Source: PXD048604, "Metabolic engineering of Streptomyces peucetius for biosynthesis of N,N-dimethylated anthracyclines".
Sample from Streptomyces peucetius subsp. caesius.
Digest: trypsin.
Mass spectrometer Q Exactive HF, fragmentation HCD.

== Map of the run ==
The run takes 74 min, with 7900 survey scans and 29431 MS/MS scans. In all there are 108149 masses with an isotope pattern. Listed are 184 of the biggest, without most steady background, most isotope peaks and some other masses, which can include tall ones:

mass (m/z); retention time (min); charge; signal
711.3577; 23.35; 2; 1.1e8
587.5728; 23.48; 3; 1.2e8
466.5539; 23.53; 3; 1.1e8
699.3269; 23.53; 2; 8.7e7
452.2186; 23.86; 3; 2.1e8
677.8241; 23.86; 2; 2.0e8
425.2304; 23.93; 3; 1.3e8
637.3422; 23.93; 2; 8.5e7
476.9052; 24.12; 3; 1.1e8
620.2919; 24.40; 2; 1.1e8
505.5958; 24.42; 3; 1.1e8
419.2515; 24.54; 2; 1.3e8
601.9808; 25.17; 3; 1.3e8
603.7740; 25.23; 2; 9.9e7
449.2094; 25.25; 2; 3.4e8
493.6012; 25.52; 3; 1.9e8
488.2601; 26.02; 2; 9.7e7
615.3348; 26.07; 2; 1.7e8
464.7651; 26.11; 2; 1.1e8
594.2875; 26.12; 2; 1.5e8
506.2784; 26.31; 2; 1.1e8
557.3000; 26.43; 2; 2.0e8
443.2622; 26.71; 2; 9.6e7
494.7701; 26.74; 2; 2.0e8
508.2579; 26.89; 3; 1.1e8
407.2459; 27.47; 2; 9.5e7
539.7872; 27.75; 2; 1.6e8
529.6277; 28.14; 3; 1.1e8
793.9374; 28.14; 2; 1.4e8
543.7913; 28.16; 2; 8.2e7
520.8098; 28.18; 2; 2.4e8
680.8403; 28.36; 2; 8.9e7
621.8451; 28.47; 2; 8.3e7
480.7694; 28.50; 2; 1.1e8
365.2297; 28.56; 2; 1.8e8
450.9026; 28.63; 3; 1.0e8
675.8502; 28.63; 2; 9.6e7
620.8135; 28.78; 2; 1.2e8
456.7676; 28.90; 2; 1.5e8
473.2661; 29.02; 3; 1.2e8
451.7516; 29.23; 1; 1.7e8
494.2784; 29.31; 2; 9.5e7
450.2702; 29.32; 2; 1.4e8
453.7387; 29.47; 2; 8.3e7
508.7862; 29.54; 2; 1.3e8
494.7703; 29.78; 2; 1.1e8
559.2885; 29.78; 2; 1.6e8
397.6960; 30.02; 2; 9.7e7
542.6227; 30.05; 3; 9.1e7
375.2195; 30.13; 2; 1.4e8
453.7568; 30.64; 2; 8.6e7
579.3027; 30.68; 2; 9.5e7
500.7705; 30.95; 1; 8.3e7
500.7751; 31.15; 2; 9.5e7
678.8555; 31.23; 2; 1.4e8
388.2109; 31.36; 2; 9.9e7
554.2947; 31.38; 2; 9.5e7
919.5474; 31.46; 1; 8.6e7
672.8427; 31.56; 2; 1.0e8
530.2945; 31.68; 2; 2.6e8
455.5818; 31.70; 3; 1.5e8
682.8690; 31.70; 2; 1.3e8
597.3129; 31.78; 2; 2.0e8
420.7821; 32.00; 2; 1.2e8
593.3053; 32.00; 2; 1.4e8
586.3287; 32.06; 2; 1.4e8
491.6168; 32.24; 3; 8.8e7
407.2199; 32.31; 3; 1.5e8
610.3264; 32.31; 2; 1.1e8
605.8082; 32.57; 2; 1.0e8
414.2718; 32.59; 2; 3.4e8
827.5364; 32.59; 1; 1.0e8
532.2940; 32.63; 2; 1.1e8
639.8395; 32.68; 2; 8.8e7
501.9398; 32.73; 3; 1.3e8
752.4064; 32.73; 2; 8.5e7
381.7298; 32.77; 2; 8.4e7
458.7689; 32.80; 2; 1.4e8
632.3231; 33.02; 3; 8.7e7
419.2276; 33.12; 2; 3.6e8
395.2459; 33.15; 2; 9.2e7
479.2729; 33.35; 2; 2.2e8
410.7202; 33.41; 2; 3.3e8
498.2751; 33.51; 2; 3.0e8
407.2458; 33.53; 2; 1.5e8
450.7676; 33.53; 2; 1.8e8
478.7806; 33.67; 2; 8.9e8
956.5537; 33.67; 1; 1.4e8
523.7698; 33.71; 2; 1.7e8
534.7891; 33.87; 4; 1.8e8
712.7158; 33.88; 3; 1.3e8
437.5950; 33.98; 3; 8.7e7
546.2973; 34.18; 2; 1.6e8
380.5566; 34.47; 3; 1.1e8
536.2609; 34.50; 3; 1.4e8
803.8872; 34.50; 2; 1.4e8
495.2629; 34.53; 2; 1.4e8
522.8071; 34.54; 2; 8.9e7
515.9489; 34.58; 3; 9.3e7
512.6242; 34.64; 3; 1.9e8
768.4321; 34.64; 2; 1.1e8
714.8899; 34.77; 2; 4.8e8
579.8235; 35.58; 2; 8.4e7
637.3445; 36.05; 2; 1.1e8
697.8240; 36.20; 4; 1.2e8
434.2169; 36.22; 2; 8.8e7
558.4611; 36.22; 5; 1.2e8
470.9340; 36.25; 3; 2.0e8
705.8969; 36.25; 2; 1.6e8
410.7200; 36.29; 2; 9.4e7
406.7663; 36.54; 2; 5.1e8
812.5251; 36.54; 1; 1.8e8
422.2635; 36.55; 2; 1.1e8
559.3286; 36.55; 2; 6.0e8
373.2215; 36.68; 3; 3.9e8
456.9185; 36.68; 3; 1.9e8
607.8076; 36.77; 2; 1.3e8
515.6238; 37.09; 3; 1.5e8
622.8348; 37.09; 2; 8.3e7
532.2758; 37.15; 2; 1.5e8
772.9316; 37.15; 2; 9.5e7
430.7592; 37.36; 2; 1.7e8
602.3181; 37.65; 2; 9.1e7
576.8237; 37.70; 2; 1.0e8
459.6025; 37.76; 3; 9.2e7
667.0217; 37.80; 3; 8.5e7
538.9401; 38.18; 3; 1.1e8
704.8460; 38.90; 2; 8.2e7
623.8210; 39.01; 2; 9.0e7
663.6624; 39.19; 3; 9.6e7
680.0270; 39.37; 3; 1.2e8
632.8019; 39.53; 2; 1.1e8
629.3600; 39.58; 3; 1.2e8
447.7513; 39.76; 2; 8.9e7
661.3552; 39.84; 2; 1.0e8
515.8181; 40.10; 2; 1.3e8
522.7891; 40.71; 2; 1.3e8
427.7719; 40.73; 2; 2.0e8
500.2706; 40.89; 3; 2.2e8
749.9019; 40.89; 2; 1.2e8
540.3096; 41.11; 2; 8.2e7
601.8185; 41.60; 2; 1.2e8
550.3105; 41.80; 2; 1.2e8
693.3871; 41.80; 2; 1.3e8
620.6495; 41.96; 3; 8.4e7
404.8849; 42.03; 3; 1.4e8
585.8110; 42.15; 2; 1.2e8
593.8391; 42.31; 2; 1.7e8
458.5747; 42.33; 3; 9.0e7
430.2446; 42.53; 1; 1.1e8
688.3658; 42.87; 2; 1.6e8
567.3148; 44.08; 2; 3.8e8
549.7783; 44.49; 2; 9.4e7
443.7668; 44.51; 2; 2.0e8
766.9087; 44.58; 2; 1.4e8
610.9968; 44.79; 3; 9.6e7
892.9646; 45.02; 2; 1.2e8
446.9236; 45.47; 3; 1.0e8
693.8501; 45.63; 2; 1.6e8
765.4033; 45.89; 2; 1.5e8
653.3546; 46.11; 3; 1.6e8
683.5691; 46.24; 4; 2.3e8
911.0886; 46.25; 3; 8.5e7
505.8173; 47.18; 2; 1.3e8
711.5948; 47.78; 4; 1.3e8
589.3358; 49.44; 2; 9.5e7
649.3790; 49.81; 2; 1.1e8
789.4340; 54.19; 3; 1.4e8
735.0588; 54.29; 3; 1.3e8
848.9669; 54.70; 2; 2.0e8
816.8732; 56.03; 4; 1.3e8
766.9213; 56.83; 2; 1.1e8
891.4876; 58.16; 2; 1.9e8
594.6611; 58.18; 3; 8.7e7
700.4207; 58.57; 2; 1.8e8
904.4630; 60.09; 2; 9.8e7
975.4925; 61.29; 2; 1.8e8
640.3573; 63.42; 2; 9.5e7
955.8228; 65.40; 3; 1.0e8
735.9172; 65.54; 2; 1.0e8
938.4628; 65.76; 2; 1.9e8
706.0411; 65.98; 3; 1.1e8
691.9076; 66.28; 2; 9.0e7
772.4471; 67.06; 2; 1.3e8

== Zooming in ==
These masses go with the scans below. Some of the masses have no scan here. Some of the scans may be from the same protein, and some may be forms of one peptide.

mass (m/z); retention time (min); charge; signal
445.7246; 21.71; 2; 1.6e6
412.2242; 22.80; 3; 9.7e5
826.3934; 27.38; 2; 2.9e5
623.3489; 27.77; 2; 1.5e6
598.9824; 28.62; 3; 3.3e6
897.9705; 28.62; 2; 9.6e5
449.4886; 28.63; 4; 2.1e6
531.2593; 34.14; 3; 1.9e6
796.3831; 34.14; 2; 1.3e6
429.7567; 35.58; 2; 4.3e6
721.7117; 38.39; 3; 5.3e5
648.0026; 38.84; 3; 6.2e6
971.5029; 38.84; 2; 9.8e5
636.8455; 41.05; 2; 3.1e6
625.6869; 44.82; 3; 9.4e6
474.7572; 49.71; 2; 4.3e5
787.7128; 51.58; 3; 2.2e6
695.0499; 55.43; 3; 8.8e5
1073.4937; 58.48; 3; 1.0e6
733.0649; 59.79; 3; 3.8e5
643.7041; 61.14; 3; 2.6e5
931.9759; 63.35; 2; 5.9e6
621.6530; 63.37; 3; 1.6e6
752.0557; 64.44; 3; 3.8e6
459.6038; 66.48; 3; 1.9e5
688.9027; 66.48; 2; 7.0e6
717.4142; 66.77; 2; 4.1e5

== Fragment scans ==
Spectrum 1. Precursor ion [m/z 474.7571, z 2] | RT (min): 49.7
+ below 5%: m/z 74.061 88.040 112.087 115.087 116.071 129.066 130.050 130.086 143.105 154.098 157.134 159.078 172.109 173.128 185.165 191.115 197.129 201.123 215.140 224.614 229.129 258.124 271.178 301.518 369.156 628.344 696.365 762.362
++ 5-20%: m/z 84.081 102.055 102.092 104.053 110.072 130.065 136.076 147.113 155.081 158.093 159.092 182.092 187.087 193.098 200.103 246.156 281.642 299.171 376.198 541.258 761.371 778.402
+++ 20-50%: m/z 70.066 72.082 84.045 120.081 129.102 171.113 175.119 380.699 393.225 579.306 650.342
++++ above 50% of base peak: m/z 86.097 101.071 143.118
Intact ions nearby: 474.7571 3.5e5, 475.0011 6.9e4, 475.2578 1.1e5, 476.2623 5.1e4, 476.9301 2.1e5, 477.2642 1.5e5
Peak labels: 175.119 y_1, 246.156 y_2, 393.225 y_3, 579.306 y_4, 650.342 y_5, 778.402 y_6, 171.113 b_2, 299.171 b_3, 158.093 y_1-NH3, 229.129 y_2-NH3, 376.198 y_3-NH3, 281.642 y_4-NH3++, 761.371 y_6-NH3, 143.118 a_2, 271.178 a_3, 172.109 internal QA-CO, 200.103 internal QA, 258.124 internal AW, 84.045 imm Q-NH3, 86.097 imm L/I, 101.071 imm Q, 112.087 imm R-NH3, 120.081 imm F, 159.092 imm W
Top hit: GLQAWFAR (99%)

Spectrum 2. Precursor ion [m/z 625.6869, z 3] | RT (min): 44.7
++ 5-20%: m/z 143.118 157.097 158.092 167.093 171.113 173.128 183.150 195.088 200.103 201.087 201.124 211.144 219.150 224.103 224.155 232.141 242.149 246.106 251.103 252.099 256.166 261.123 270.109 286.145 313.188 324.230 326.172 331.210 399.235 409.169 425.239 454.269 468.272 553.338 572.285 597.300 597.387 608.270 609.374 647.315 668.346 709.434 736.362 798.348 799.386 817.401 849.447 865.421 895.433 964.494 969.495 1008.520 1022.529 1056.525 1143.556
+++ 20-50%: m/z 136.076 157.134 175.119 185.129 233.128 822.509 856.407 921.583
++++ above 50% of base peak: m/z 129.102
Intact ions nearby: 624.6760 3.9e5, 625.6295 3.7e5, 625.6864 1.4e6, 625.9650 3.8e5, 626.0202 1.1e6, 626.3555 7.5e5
Peak labels: no assignments
Top hit: unidentified

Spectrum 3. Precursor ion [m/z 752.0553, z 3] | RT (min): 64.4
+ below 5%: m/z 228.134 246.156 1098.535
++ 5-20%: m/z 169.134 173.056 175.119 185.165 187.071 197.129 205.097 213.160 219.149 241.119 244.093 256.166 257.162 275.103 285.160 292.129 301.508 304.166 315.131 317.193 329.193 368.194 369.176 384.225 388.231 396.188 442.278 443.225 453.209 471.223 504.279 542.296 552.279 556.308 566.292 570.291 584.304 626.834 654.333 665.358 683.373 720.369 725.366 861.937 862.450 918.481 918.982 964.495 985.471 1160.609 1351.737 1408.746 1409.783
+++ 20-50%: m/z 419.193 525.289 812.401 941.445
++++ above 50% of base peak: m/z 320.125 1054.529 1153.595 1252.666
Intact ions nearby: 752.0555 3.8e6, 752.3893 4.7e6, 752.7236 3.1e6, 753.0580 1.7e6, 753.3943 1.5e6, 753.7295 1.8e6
Peak labels: 175.119 y_1, 246.156 y_2, 317.193 y_3, 388.231 y_4, 525.289 y_5, 654.333 y_6, 725.366 y_7, 812.401 y_8, 941.445 y_9, 471.223 y_9++, 1054.529 y_10, 1153.595 y_11, 1252.666 y_12, 626.834 y_12++, 1351.737 y_13, 1408.746 y_14, 861.937 y_18++, 918.481 y_19++, 173.056 b_2, 320.125 b_3, 419.193 b_4, 292.129 a_3, 185.165 internal VL-CO, 187.071 internal GE, 205.097 internal GF, 213.160 internal VL, 228.134 internal AGV, 244.093 internal GEG, 256.166 internal GVV, 304.166 internal GFV, 315.131 internal GEGA, 918.982 y_19++ isotope
Top hit: DGFVLGEGAGVVVLESAEHAAAR (99%)

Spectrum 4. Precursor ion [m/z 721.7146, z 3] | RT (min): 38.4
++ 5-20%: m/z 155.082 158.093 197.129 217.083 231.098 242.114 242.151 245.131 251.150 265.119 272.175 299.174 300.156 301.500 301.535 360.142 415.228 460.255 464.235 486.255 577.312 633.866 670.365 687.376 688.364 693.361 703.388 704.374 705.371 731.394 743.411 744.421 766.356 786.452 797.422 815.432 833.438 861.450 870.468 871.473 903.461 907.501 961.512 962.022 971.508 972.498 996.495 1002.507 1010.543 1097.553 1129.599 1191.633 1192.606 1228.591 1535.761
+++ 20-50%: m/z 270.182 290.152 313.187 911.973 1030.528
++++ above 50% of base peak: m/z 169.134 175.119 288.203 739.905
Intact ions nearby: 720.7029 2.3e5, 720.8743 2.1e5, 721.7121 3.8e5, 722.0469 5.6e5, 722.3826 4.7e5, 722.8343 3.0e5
Peak labels: 175.119 y_1, 288.203 y_2, 460.255 y_4, 687.376 y_6, 786.452 y_7, 633.866 y_11++, 739.905 y_13++, 797.422 y_14++, 861.450 y_15++, 911.973 y_16++, 961.512 y_17++, 242.114 b_3, 158.093 y_1-NH3, 731.394 y_13-NH3++, 903.461 y_16-NH3++, 962.022 y_17++ isotope
Top hit: SGPVTQDPDRQPVVQVGDLR (99%)

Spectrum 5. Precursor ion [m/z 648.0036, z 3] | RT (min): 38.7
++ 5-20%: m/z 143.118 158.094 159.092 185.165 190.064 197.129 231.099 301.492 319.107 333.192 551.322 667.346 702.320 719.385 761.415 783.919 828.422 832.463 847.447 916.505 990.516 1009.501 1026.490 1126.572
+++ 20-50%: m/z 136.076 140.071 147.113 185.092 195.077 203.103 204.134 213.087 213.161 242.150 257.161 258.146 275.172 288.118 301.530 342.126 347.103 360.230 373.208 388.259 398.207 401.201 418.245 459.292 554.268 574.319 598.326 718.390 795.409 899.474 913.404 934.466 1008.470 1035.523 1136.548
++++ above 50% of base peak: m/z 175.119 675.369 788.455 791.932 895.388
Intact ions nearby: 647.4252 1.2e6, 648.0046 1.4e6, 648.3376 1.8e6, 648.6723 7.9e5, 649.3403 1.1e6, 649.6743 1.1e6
Peak labels: 147.113 y_1, 275.172 y_2, 388.259 y_3, 459.292 y_4, 574.319 y_5, 675.369 y_6, 788.455 y_7, 916.505 y_8, 791.932 y_15++, 231.099 b_2, 913.404 b_9, 1026.490 b_10, 257.161 y_2-H2O, 258.146 y_2-NH3, 899.474 y_8-NH3, 847.447 y_16-H2O++, 213.087 b_2-H2O, 342.126 b_3-H2O, 895.388 b_9-H2O, 1008.470 b_10-H2O, 1136.548 b_11-H2O, 203.103 a_2, 242.150 internal IQ, 288.118 internal TDA, 401.201 internal LTDA, 554.268 internal PGRGGE
Top hit: ETEPGRGGEIQLTDALQK (99%)

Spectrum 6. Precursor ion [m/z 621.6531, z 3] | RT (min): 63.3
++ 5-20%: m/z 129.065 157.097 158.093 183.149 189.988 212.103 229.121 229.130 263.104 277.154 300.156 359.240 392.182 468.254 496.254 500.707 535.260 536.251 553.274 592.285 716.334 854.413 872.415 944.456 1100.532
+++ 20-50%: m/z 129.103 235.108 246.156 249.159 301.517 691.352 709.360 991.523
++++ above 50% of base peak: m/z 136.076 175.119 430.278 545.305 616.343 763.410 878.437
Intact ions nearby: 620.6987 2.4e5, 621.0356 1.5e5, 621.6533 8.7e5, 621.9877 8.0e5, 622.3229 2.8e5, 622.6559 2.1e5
Peak labels: 175.119 y_1, 246.156 y_2, 359.240 y_3, 430.278 y_4, 545.305 y_5, 616.343 y_6, 763.410 y_7, 878.437 y_8, 991.523 y_9, 157.097 b_2, 553.274 b_7, 709.360 b_9, 1100.532 b_12, 158.093 y_1-NH3, 229.130 y_2-NH3, 535.260 b_7-H2O, 536.251 b_7-NH3, 592.285 b_8-H2O, 691.352 b_9-H2O, 854.413 b_10-H2O, 129.103 a_2, 212.103 internal GPG, 229.121 internal LD, 235.108 internal DF-CO, 249.159 internal YL-CO, 263.104 internal DF, 277.154 internal YL, 300.156 internal DAL, 392.182 internal YLD, 496.254 internal PGGQGV, 136.076 imm Y
Top hit: GVGPGGQGVYLDFADALAR (99%)

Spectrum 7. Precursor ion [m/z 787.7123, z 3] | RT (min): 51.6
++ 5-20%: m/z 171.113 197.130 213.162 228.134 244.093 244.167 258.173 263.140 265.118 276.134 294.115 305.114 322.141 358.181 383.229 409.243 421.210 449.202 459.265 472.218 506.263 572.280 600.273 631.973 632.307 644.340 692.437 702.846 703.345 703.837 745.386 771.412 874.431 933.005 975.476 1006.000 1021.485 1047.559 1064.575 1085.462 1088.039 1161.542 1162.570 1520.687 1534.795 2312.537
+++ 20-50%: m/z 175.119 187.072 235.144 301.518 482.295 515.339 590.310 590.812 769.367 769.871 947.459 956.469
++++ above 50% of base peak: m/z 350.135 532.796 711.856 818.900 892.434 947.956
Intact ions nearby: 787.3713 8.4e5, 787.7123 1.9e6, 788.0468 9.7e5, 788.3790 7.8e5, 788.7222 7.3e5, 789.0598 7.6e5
Peak labels: 175.119 y_1, 515.339 y_4, 258.173 y_4++, 532.796 y_9++, 590.310 y_10++, 711.856 y_12++, 769.367 y_13++, 818.900 y_14++, 892.434 y_15++, 956.469 y_16++, 1006.000 y_17++, 187.072 b_2, 350.135 b_3, 449.202 b_4, 771.412 y_7-NH3, 1047.559 y_9-NH3, 702.846 y_12-H2O++, 703.345 y_12-NH3++, 1520.687 y_13-NH3, 947.459 y_16-H2O++, 947.956 y_16-NH3++, 322.141 a_3, 421.210 a_4, 228.134 internal VQ, 235.144 internal YV-CO, 244.093 internal DQ, 263.140 internal YV, 276.134 internal QF, 590.812 y_10++ isotope, 769.871 y_13++ isotope
Top hit: GEYVQFVDQDDYLASDALRR via the M+1 peak (99%)

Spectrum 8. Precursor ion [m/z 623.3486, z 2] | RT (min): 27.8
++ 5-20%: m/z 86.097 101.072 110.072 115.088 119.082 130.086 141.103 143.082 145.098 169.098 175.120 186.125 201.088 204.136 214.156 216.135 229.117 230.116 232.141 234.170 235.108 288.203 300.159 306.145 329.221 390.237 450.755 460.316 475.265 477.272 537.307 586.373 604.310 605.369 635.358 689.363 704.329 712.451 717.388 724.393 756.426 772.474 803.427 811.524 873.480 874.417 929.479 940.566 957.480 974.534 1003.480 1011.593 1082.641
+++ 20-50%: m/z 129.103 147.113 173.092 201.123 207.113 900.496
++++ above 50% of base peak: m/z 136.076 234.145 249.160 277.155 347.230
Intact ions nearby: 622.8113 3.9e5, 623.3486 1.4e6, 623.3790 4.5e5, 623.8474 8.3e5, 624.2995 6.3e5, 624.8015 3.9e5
Peak labels: 147.113 y_1, 204.136 y_2, 712.451 y_7, 811.524 y_8, 940.566 y_9, 1011.593 y_10, 1082.641 y_11, 235.108 b_2, 306.145 b_3, 929.479 b_9, 129.103 y_1-H2O, 130.086 y_1-NH3, 186.125 y_2-H2O, 207.113 a_2, 300.159 internal AEV, 86.097 imm L/I, 136.076 imm Y
Top hit: YAAEVARPALGK (90%)

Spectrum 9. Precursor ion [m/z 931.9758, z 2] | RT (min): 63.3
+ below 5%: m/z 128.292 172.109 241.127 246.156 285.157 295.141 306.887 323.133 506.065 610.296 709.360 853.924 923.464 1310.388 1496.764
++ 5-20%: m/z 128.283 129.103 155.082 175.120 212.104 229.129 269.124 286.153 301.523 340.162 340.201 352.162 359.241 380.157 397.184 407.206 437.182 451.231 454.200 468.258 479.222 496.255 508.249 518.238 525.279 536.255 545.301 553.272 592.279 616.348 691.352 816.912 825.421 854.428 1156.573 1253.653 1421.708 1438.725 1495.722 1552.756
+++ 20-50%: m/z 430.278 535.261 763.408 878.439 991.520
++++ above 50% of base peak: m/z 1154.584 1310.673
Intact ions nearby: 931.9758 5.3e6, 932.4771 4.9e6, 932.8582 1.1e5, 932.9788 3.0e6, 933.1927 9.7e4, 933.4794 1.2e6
The same neutral mass as scan 6, in a different charge state and at about the same time. Shared peaks include scan 6's y_2, y_3, y_4, y_5, y_6, y_7, y_8 and y_9.
Peak labels: 175.120 y_1, 246.156 y_2, 359.241 y_3, 430.278 y_4, 545.301 y_5, 616.348 y_6, 763.408 y_7, 878.439 y_8, 991.520 y_9, 496.255 y_9++, 1154.584 y_10, 1253.653 y_11, 1310.673 y_12, 1438.725 y_13, 1552.756 y_15, 825.421 y_16++, 853.924 y_17++, 553.272 b_7, 610.296 b_8, 709.360 b_9, 229.129 y_2-NH3, 1421.708 y_13-NH3, 816.912 y_16-NH3++, 407.206 b_6-H2O, 535.261 b_7-H2O, 536.255 b_7-NH3, 592.279 b_8-H2O, 691.352 b_9-H2O, 854.428 b_10-H2O, 129.103 a_2, 525.279 a_7, 923.464 precursor-NH3++, 155.082 internal GP, 212.104 internal GPG, 269.124 internal GPGG, 285.157 internal QGV, 340.162 internal PGGQ, 397.184 internal PGGQG
Top hit: GVGPGGQGVYLDFADALAR (99%)

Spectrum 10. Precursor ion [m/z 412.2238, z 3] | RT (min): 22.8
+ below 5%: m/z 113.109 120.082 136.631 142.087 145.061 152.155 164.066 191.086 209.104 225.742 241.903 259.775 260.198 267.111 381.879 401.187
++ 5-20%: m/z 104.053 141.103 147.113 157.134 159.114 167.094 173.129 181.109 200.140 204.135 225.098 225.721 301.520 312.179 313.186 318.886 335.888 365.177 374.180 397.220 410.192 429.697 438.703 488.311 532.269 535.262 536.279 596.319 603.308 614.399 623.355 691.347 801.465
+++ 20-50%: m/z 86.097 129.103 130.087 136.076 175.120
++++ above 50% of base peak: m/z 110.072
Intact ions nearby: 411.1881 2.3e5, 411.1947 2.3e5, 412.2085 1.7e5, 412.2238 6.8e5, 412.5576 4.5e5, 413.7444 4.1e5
Peak labels: no assignments
Top hit: no reliable match

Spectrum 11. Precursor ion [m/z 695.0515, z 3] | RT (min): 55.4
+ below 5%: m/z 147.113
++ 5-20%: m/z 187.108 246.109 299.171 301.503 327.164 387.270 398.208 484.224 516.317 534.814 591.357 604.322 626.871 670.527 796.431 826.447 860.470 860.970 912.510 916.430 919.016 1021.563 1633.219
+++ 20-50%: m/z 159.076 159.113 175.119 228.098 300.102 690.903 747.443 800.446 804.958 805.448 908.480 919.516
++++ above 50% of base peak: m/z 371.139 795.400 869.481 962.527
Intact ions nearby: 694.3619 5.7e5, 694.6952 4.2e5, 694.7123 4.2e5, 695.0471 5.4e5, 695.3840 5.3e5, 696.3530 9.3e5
Peak labels: 175.119 y_1, 387.270 y_3, 516.317 y_4, 912.510 y_8, 534.814 y_9++, 591.357 y_10++, 626.871 y_11++, 690.903 y_12++, 747.443 y_13++, 804.958 y_14++, 869.481 y_15++, 919.016 y_16++, 962.527 y_17++, 159.076 b_2, 246.109 b_3, 860.470 y_15-H2O++, 860.970 y_15-NH3++, 228.098 b_3-H2O, 327.164 b_4-H2O, 159.113 internal SV-CO, 187.108 internal SV, 919.516 y_16++ isotope
Top hit: SASVEDLQALRPVAEEIVR via the M+1 peak (90%)

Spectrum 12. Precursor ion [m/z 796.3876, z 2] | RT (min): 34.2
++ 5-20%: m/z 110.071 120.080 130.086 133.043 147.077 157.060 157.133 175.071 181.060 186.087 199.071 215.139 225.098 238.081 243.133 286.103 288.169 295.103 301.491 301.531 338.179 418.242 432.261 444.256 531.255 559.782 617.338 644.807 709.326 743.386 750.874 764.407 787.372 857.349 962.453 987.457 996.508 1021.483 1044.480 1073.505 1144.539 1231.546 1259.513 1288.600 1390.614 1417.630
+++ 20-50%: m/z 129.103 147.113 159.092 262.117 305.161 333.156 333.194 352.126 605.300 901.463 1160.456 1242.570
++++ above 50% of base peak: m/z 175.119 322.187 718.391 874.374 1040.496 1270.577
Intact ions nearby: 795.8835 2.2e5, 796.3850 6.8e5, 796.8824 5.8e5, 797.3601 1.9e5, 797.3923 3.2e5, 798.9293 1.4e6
Peak labels: 175.119 y_1, 322.187 y_2, 605.300 y_5, 718.391 y_6, 962.453 y_8, 559.782 y_9++, 874.374 b_7, 987.457 b_8, 1044.480 b_9, 1270.577 b_11, 1417.630 b_12, 709.326 b_12++, 305.161 y_2-NH3, 531.255 y_4-NH3, 1390.614 y_11-NH3, 857.349 b_7-NH3, 157.133 a_2, 787.372 precursor-H2O++, 120.080 imm F, 133.043 imm C(cam)
Top hit: LAC[Carbamidomethyl]EREDLGPEFR (90%)
Probably co-isolated: SSEGSAGDHFGQVWK (2+, m/z 796.36): 147.113 y_1, 175.071 b_2, 333.194 y_2, 432.261 y_3, 617.338 y_5, 764.407 y_6, 901.463 y_7, 1160.456 b_12, 1288.600 y_12

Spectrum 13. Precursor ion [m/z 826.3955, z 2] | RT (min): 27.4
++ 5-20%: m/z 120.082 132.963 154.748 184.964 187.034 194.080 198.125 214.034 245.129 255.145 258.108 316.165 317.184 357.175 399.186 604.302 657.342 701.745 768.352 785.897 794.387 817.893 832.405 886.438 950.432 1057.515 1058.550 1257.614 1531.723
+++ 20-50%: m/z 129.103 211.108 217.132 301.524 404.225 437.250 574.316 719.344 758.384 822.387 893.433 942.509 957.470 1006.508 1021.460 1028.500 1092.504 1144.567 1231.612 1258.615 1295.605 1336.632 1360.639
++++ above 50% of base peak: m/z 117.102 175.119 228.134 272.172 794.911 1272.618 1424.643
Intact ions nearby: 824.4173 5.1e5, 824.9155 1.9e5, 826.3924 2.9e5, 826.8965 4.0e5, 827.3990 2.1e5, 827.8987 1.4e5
Peak labels: 175.119 y_1, 437.250 y_3, 574.316 y_4, 822.387 y_6, 893.433 y_7, 1006.508 y_8, 1295.605 y_11, 1424.643 y_12, 228.134 b_2, 357.175 b_3, 657.342 y_5-CH4SO, 942.509 y_8-CH4SO, 1144.567 y_10-CH4SO, 1231.612 y_11-CH4SO, 768.352 y_13-NH3++, 211.108 b_2-NH3, 794.387 precursor-CH4SO++, 817.893 precursor-NH3++
Top hit: VQESSDLATM[Oxidation]HYVR (99%)

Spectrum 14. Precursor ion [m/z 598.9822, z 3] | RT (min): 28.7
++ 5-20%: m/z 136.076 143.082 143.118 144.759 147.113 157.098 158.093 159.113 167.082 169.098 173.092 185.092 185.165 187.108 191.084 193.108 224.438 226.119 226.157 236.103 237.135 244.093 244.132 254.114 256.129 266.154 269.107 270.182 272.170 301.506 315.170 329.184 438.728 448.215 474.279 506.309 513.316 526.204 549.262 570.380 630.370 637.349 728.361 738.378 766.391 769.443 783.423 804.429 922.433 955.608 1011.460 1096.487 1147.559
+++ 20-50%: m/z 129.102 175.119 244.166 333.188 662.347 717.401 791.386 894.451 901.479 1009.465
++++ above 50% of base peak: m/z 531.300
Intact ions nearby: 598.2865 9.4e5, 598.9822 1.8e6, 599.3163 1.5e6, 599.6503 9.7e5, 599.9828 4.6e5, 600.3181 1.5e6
Peak labels: 175.119 y_1, 474.279 y_5, 531.300 y_6, 266.154 y_6++, 630.370 y_7, 717.401 y_8, 804.429 y_9, 901.479 y_10, 157.098 b_2, 270.182 b_3, 506.309 b_5, 637.349 b_6, 766.391 b_7, 894.451 b_8, 158.093 y_1-NH3, 438.728 b_8-H2O++, 1147.559 b_11-H2O, 129.102 a_2, 159.113 internal SV-CO, 167.082 internal PS-H2O, 169.098 internal SV-H2O, 185.092 internal PS, 187.108 internal SV, 226.119 internal QP, 237.135 internal VH, 269.107 internal HM
Top hit: GVIVHMEQPSSVGGGGKR (99%)

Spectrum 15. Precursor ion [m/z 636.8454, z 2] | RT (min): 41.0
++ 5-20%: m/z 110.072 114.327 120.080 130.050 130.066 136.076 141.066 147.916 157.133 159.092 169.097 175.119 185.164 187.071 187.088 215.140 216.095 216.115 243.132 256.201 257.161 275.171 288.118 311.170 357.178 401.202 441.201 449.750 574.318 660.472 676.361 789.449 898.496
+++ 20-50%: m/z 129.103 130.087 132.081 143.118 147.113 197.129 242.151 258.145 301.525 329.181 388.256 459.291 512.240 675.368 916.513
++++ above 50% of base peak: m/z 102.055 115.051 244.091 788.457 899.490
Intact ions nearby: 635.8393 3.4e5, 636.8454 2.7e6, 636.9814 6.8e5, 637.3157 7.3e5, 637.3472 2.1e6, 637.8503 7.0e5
Against scan 5, this peptide measures about 669.31 Da lighter. Recurring here: that scan's y_1, y_2, y_3, y_4, y_5, y_6, y_7 and y_8. Shifted by that mass: scan 5's b_9 to 244.091 (b_3 here), b_10 to 357.178 (b_4 here).
Peak labels: 147.113 y_1, 275.171 y_2, 388.256 y_3, 459.291 y_4, 574.318 y_5, 675.368 y_6, 788.457 y_7, 916.513 y_8, 115.051 b_2, 244.091 b_3, 357.178 b_4, 129.103 y_1-H2O, 130.087 y_1-NH3, 257.161 y_2-H2O, 258.145 y_2-NH3, 329.181 y_6-H2O++, 898.496 y_8-H2O, 899.490 y_8-NH3, 449.750 y_8-H2O++, 216.095 a_3, 187.071 internal GE, 197.129 internal LT-H2O, 215.140 internal LT, 242.151 internal IQ, 243.132 internal EI, 288.118 internal TDA, 401.202 internal LTDA, 102.055 imm E
Top hit: GGEIQLTDALQK (99%)

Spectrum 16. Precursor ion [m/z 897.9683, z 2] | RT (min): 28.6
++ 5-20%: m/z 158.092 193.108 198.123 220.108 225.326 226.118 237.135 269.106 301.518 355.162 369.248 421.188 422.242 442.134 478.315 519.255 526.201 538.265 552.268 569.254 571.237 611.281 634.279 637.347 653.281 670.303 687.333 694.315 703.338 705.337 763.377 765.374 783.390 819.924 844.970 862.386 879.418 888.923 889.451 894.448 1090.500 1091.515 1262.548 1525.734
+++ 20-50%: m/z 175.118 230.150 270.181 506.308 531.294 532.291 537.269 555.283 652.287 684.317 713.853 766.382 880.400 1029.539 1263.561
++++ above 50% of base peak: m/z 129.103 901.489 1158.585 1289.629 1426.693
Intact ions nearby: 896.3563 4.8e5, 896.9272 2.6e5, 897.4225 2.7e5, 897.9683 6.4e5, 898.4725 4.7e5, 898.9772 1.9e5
Same neutral mass as scan 14, at another charge and at about the same time. Recurring here: that scan's b_3, b_5, b_6, b_7, b_8, y_1, y_6 and y_10.
Peak labels: 175.118 y_1, 531.294 y_6, 901.489 y_10, 1029.539 y_11, 1158.585 y_12, 1289.629 y_13, 1426.693 y_14, 713.853 y_14++, 1525.734 y_15, 763.377 y_15++, 819.924 y_16++, 270.181 b_3, 369.248 b_4, 506.308 b_5, 637.347 b_6, 766.382 b_7, 894.448 b_8, 158.092 y_1-NH3, 705.337 y_14-NH3++, 129.103 a_2, 478.315 a_5, 889.451 precursor-NH3++, 198.123 internal QP-CO, 226.118 internal QP, 237.135 internal VH, 269.106 internal HM, 355.162 internal EQP
Top hit: GVIVHMEQPSSVGGGGKR (99%)

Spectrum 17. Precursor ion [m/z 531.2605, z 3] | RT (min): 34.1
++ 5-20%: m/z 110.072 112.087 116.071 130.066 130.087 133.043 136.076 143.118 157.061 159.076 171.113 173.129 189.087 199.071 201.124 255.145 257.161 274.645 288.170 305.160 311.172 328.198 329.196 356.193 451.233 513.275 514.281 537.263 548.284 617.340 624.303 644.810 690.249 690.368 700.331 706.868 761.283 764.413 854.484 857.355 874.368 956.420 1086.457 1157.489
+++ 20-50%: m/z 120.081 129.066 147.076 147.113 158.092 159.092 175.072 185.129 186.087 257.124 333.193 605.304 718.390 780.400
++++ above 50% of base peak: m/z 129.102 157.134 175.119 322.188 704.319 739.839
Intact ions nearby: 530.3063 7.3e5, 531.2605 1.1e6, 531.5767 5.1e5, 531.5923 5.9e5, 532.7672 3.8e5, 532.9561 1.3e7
Same neutral mass as scan 12, in a different charge state and at about the same time. The peaks in common include that scan's b_7, y_1, y_2, y_5 and y_6.
Peak labels: 175.119 y_1, 322.188 y_2, 451.233 y_3, 548.284 y_4, 274.645 y_4++, 605.304 y_5, 718.390 y_6, 624.303 y_10++, 704.319 y_11++, 739.839 y_12++, 185.129 b_2, 874.368 b_7, 158.092 y_1-NH3, 305.160 y_2-NH3, 157.134 a_2, 143.118 internal LG-CO, 171.113 internal LG, 112.087 imm R-NH3, 120.081 imm F, 133.043 imm C(cam)
Top hit: LAC[Carbamidomethyl]EREDLGPEFR (90%)

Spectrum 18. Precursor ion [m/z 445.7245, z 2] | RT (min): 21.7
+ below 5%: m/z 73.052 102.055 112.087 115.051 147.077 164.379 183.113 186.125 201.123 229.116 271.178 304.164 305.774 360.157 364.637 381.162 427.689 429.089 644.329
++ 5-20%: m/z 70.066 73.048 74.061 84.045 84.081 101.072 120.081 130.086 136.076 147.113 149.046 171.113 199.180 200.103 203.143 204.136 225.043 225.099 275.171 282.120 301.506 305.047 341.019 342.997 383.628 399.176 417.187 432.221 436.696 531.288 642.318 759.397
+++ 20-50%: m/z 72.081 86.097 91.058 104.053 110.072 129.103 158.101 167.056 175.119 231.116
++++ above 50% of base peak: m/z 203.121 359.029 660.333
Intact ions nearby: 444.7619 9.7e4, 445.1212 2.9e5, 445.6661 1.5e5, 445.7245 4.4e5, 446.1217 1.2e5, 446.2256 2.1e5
Peak labels: 175.119 y_1, 304.164 y_2, 432.221 y_3, 531.288 y_4, 660.333 y_5, 759.397 y_6, 231.116 b_2, 360.157 b_3, 642.318 y_5-H2O, 203.121 a_2, 72.081 imm V, 84.045 imm E-H2O, 101.072 imm Q, 102.055 imm E, 104.053 imm M, 112.087 imm R-NH3
Top hit: MVEVQER (99%)

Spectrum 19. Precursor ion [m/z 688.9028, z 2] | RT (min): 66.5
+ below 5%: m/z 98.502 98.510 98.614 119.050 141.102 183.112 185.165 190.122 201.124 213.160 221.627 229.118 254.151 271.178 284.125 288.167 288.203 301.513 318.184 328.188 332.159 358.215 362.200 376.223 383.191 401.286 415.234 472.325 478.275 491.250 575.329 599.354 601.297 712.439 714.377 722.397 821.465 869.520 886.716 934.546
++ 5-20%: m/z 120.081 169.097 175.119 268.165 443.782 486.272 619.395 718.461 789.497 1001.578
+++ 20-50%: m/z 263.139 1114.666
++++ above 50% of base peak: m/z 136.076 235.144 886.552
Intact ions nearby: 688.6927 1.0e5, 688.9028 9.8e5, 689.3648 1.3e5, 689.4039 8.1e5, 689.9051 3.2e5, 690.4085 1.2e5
Peak labels: 175.119 y_1, 288.203 y_2, 401.286 y_3, 472.325 y_4, 619.395 y_5, 718.461 y_6, 789.497 y_7, 886.552 y_8, 443.782 y_8++, 1001.578 y_9, 1114.666 y_10, 263.139 b_2, 376.223 b_3, 491.250 b_4, 271.178 y_2-NH3, 869.520 y_8-NH3, 358.215 b_3-H2O, 235.144 a_2, 141.102 internal PA-CO, 169.097 internal PA, 185.165 internal VL-CO, 201.124 internal LD-CO, 213.160 internal VL, 229.118 internal LD, 268.165 internal PAV, 284.125 internal DPA, 318.184 internal AVF, 328.188 internal VLD, 383.191 internal DPAV, 415.234 internal PAVF, 486.272 internal PAVFA, 599.354 internal PAVFAI, 120.081 imm F, 136.076 imm Y
Top hit: YVLDPAVFAILR (99%)
Probably co-isolated: SDFPNQINNVLVFPGVFR (3+, m/z 688.36): 478.275 y_4, 575.329 y_5, 722.397 y_6, 821.465 y_7, 934.546 y_8

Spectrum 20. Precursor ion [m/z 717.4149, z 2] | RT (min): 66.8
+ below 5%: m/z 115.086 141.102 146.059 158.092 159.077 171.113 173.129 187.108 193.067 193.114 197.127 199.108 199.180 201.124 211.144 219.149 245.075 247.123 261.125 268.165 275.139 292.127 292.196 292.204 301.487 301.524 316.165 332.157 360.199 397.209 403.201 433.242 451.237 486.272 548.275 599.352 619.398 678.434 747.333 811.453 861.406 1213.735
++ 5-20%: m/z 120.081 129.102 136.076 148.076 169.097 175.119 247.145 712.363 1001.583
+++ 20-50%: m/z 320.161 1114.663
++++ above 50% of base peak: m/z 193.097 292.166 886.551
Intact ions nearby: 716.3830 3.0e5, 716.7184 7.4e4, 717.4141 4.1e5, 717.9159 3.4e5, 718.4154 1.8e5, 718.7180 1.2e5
Compared with scan 19, this peptide measures about 57.02 Da heavier. Shared peaks include that scan's y_1, y_5, y_8, y_9 and y_10. Shifted by that mass: that scan's b_2 to 320.161, b_3 to 433.242, b_4 to 548.275.
Peak labels: 175.119 y_1, 619.398 y_5, 886.551 y_8, 1001.583 y_9, 1114.663 y_10, 1213.735 y_11, 320.161 b_2, 433.242 b_3, 548.275 b_4, 158.092 y_1-NH3, 193.097 a_1, 292.166 a_2, 141.102 internal PA-CO, 169.097 internal PA, 171.113 internal AV, 219.149 internal VF-CO, 247.145 internal VF, 268.165 internal PAV, 397.209 internal LDPA, 486.272 internal PAVFA, 599.352 internal PAVFAI, 120.081 imm F, 136.076 imm Y
Top hit: [Carbamidomethyl]-YVLDPAVFAILR (85%)

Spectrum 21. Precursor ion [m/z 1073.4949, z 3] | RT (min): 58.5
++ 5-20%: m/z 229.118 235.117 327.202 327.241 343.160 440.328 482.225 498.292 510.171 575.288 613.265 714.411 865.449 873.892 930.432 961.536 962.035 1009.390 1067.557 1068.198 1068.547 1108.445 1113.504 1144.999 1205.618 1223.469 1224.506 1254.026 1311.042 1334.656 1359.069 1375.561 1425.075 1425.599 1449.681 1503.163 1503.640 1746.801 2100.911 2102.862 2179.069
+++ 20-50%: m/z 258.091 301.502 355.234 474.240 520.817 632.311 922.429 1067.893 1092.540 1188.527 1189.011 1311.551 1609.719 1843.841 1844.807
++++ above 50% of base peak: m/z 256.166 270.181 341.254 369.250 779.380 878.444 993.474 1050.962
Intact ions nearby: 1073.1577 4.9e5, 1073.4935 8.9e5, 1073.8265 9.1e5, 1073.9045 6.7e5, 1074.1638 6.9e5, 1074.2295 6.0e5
Peak labels: 474.240 y_5, 575.288 y_6, 632.311 y_7, 779.380 y_8, 878.444 y_9, 993.474 y_10, 1092.540 y_11, 1205.618 y_12, 1334.656 y_13, 1449.681 y_14, 1609.719 y_15, 1746.801 y_16, 873.892 y_16++, 1843.841 y_17, 922.429 y_17++, 2100.911 y_19, 1050.962 y_19++, 1144.999 y_21++, 1188.527 y_22++, 1254.026 y_23++, 1311.042 y_24++, 1375.561 y_25++, 1503.163 y_28++, 270.181 b_3, 369.250 b_4, 341.254 a_4, 229.118 internal VE, 235.117 internal PH, 256.166 internal VGV, 258.091 internal PC[Carbamidomethyl], 343.160 internal VEN, 355.234 internal VGVV, 1311.551 y_24++ isotope
Top hit: IVGVVENMSGMPC[Carbamidomethyl]PHC[Carbamidomethyl]DEIVDVFGTGGGQR via the M+1 peak (90%); IVGVVEN[Deamidated]MSGMPC[Carbamidomethyl]PHC[Carbamidomethyl]DEIVDVFGTGGGQR (10%)
A deamidated peptide is hard to tell from a heavier isotope of the unmodified one.

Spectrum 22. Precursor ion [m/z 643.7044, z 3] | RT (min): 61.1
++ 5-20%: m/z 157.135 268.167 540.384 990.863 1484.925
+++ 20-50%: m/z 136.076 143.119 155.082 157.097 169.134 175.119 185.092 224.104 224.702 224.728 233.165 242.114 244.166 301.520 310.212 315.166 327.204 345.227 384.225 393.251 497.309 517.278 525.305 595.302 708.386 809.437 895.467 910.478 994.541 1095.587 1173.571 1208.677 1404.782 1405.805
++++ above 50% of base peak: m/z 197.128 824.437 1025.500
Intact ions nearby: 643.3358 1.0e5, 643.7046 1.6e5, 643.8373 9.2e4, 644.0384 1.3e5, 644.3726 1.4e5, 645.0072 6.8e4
Peak labels: 175.119 y_1, 345.227 y_3, 517.278 y_5, 824.437 y_8, 895.467 y_9, 994.541 y_10, 1095.587 y_11, 1208.677 y_12, 1404.782 y_14, 185.092 b_2, 242.114 b_3, 525.305 b_6, 224.104 b_3-H2O, 157.097 a_2, 497.309 a_6, 268.167 internal GIP, 310.212 internal IPV, 315.166 internal SGLG
Top hit: PSGLGIPVITVAGHLGDAVR (99%)

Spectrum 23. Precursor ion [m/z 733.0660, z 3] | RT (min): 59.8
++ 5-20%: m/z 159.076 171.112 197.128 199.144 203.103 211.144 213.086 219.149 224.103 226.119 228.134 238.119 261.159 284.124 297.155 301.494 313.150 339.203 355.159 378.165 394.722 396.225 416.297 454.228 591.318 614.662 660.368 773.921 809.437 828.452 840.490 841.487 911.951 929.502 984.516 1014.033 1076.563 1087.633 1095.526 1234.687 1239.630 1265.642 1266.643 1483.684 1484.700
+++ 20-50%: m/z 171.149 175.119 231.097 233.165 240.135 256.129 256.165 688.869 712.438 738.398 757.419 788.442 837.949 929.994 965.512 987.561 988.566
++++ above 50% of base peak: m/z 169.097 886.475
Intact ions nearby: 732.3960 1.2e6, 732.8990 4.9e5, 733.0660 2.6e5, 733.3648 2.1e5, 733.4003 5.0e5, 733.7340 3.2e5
Peak labels: 175.119 y_1, 788.442 y_7, 394.722 y_7++, 688.869 y_13++, 738.398 y_14++, 773.921 y_15++, 809.437 y_16++, 837.949 y_17++, 886.475 y_18++, 929.994 y_19++, 965.512 y_20++, 1014.033 y_21++, 171.112 b_2, 339.203 b_4, 226.119 internal PGA, 228.134 internal AVG, 238.119 internal PAS-H2O, 256.129 internal PAS, 297.155 internal PGAA, 313.150 internal ASPG, 396.225 internal PGAAV
Top hit: GIPASPGAAVGAVVFDSAEAVRR (99%)
Probably co-isolated: IFDPAAVDEYFTAPEDIKR (3+, m/z 733.03): 261.159 b_2, 416.297 y_3, 660.368 y_5, 757.419 y_6, 828.452 y_7, 929.502 y_8, 1239.630 y_10

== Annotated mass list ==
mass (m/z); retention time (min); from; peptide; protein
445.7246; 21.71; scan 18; MVEVQER; galU
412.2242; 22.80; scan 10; unknown; -
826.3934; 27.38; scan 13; VQESSDLATM[Oxidation]HYVR; galU
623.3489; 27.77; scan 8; YAAEVARPALGK; -
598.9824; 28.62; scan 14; GVIVHMEQPSSVGGGGKR; -
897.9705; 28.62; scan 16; GVIVHMEQPSSVGGGGKR; -
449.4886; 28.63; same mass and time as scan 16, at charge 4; GVIVHMEQPSSVGGGGKR; -
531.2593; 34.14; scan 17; LAC[Carbamidomethyl]EREDLGPEFR; galU
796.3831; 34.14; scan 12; LAC[Carbamidomethyl]EREDLGPEFR; galU
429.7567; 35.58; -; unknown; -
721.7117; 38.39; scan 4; SGPVTQDPDRQPVVQVGDLR; -
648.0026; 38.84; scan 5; ETEPGRGGEIQLTDALQK; galU
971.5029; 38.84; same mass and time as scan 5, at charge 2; ETEPGRGGEIQLTDALQK; galU
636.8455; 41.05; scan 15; GGEIQLTDALQK; galU
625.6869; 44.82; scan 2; unknown; -
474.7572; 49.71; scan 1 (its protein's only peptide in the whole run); GLQAWFAR; 3'-5' exonuclease (A0ABY6I2B5) (rests on one peptide)
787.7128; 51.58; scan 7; GEYVQFVDQDDYLASDALRR via the M+1 peak; -
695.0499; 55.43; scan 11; SASVEDLQALRPVAEEIVR via the M+1 peak; -
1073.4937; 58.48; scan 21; IVGVVENMSGMPC[Carbamidomethyl]PHC[Carbamidomethyl]DEIVDVFGTGGGQR via the M+1 peak; -
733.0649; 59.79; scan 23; GIPASPGAAVGAVVFDSAEAVRR; -
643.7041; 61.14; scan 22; PSGLGIPVITVAGHLGDAVR; -
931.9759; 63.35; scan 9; GVGPGGQGVYLDFADALAR; -
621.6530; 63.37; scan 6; GVGPGGQGVYLDFADALAR; -
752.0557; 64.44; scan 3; DGFVLGEGAGVVVLESAEHAAAR; -
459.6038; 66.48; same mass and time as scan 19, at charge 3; YVLDPAVFAILR; galU
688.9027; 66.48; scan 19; YVLDPAVFAILR; galU
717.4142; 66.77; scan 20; [Carbamidomethyl]-YVLDPAVFAILR; galU

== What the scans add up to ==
- Scans 5, 12, 13, 15, 17, 18, 19 and 20: 6 peptides of UTP--glucose-1-phosphate uridylyltransferase (galU, A0ABY6I6N6). These scans cover residues 94-107, 149-155, 212-241 and 285-297 of its 308 residues.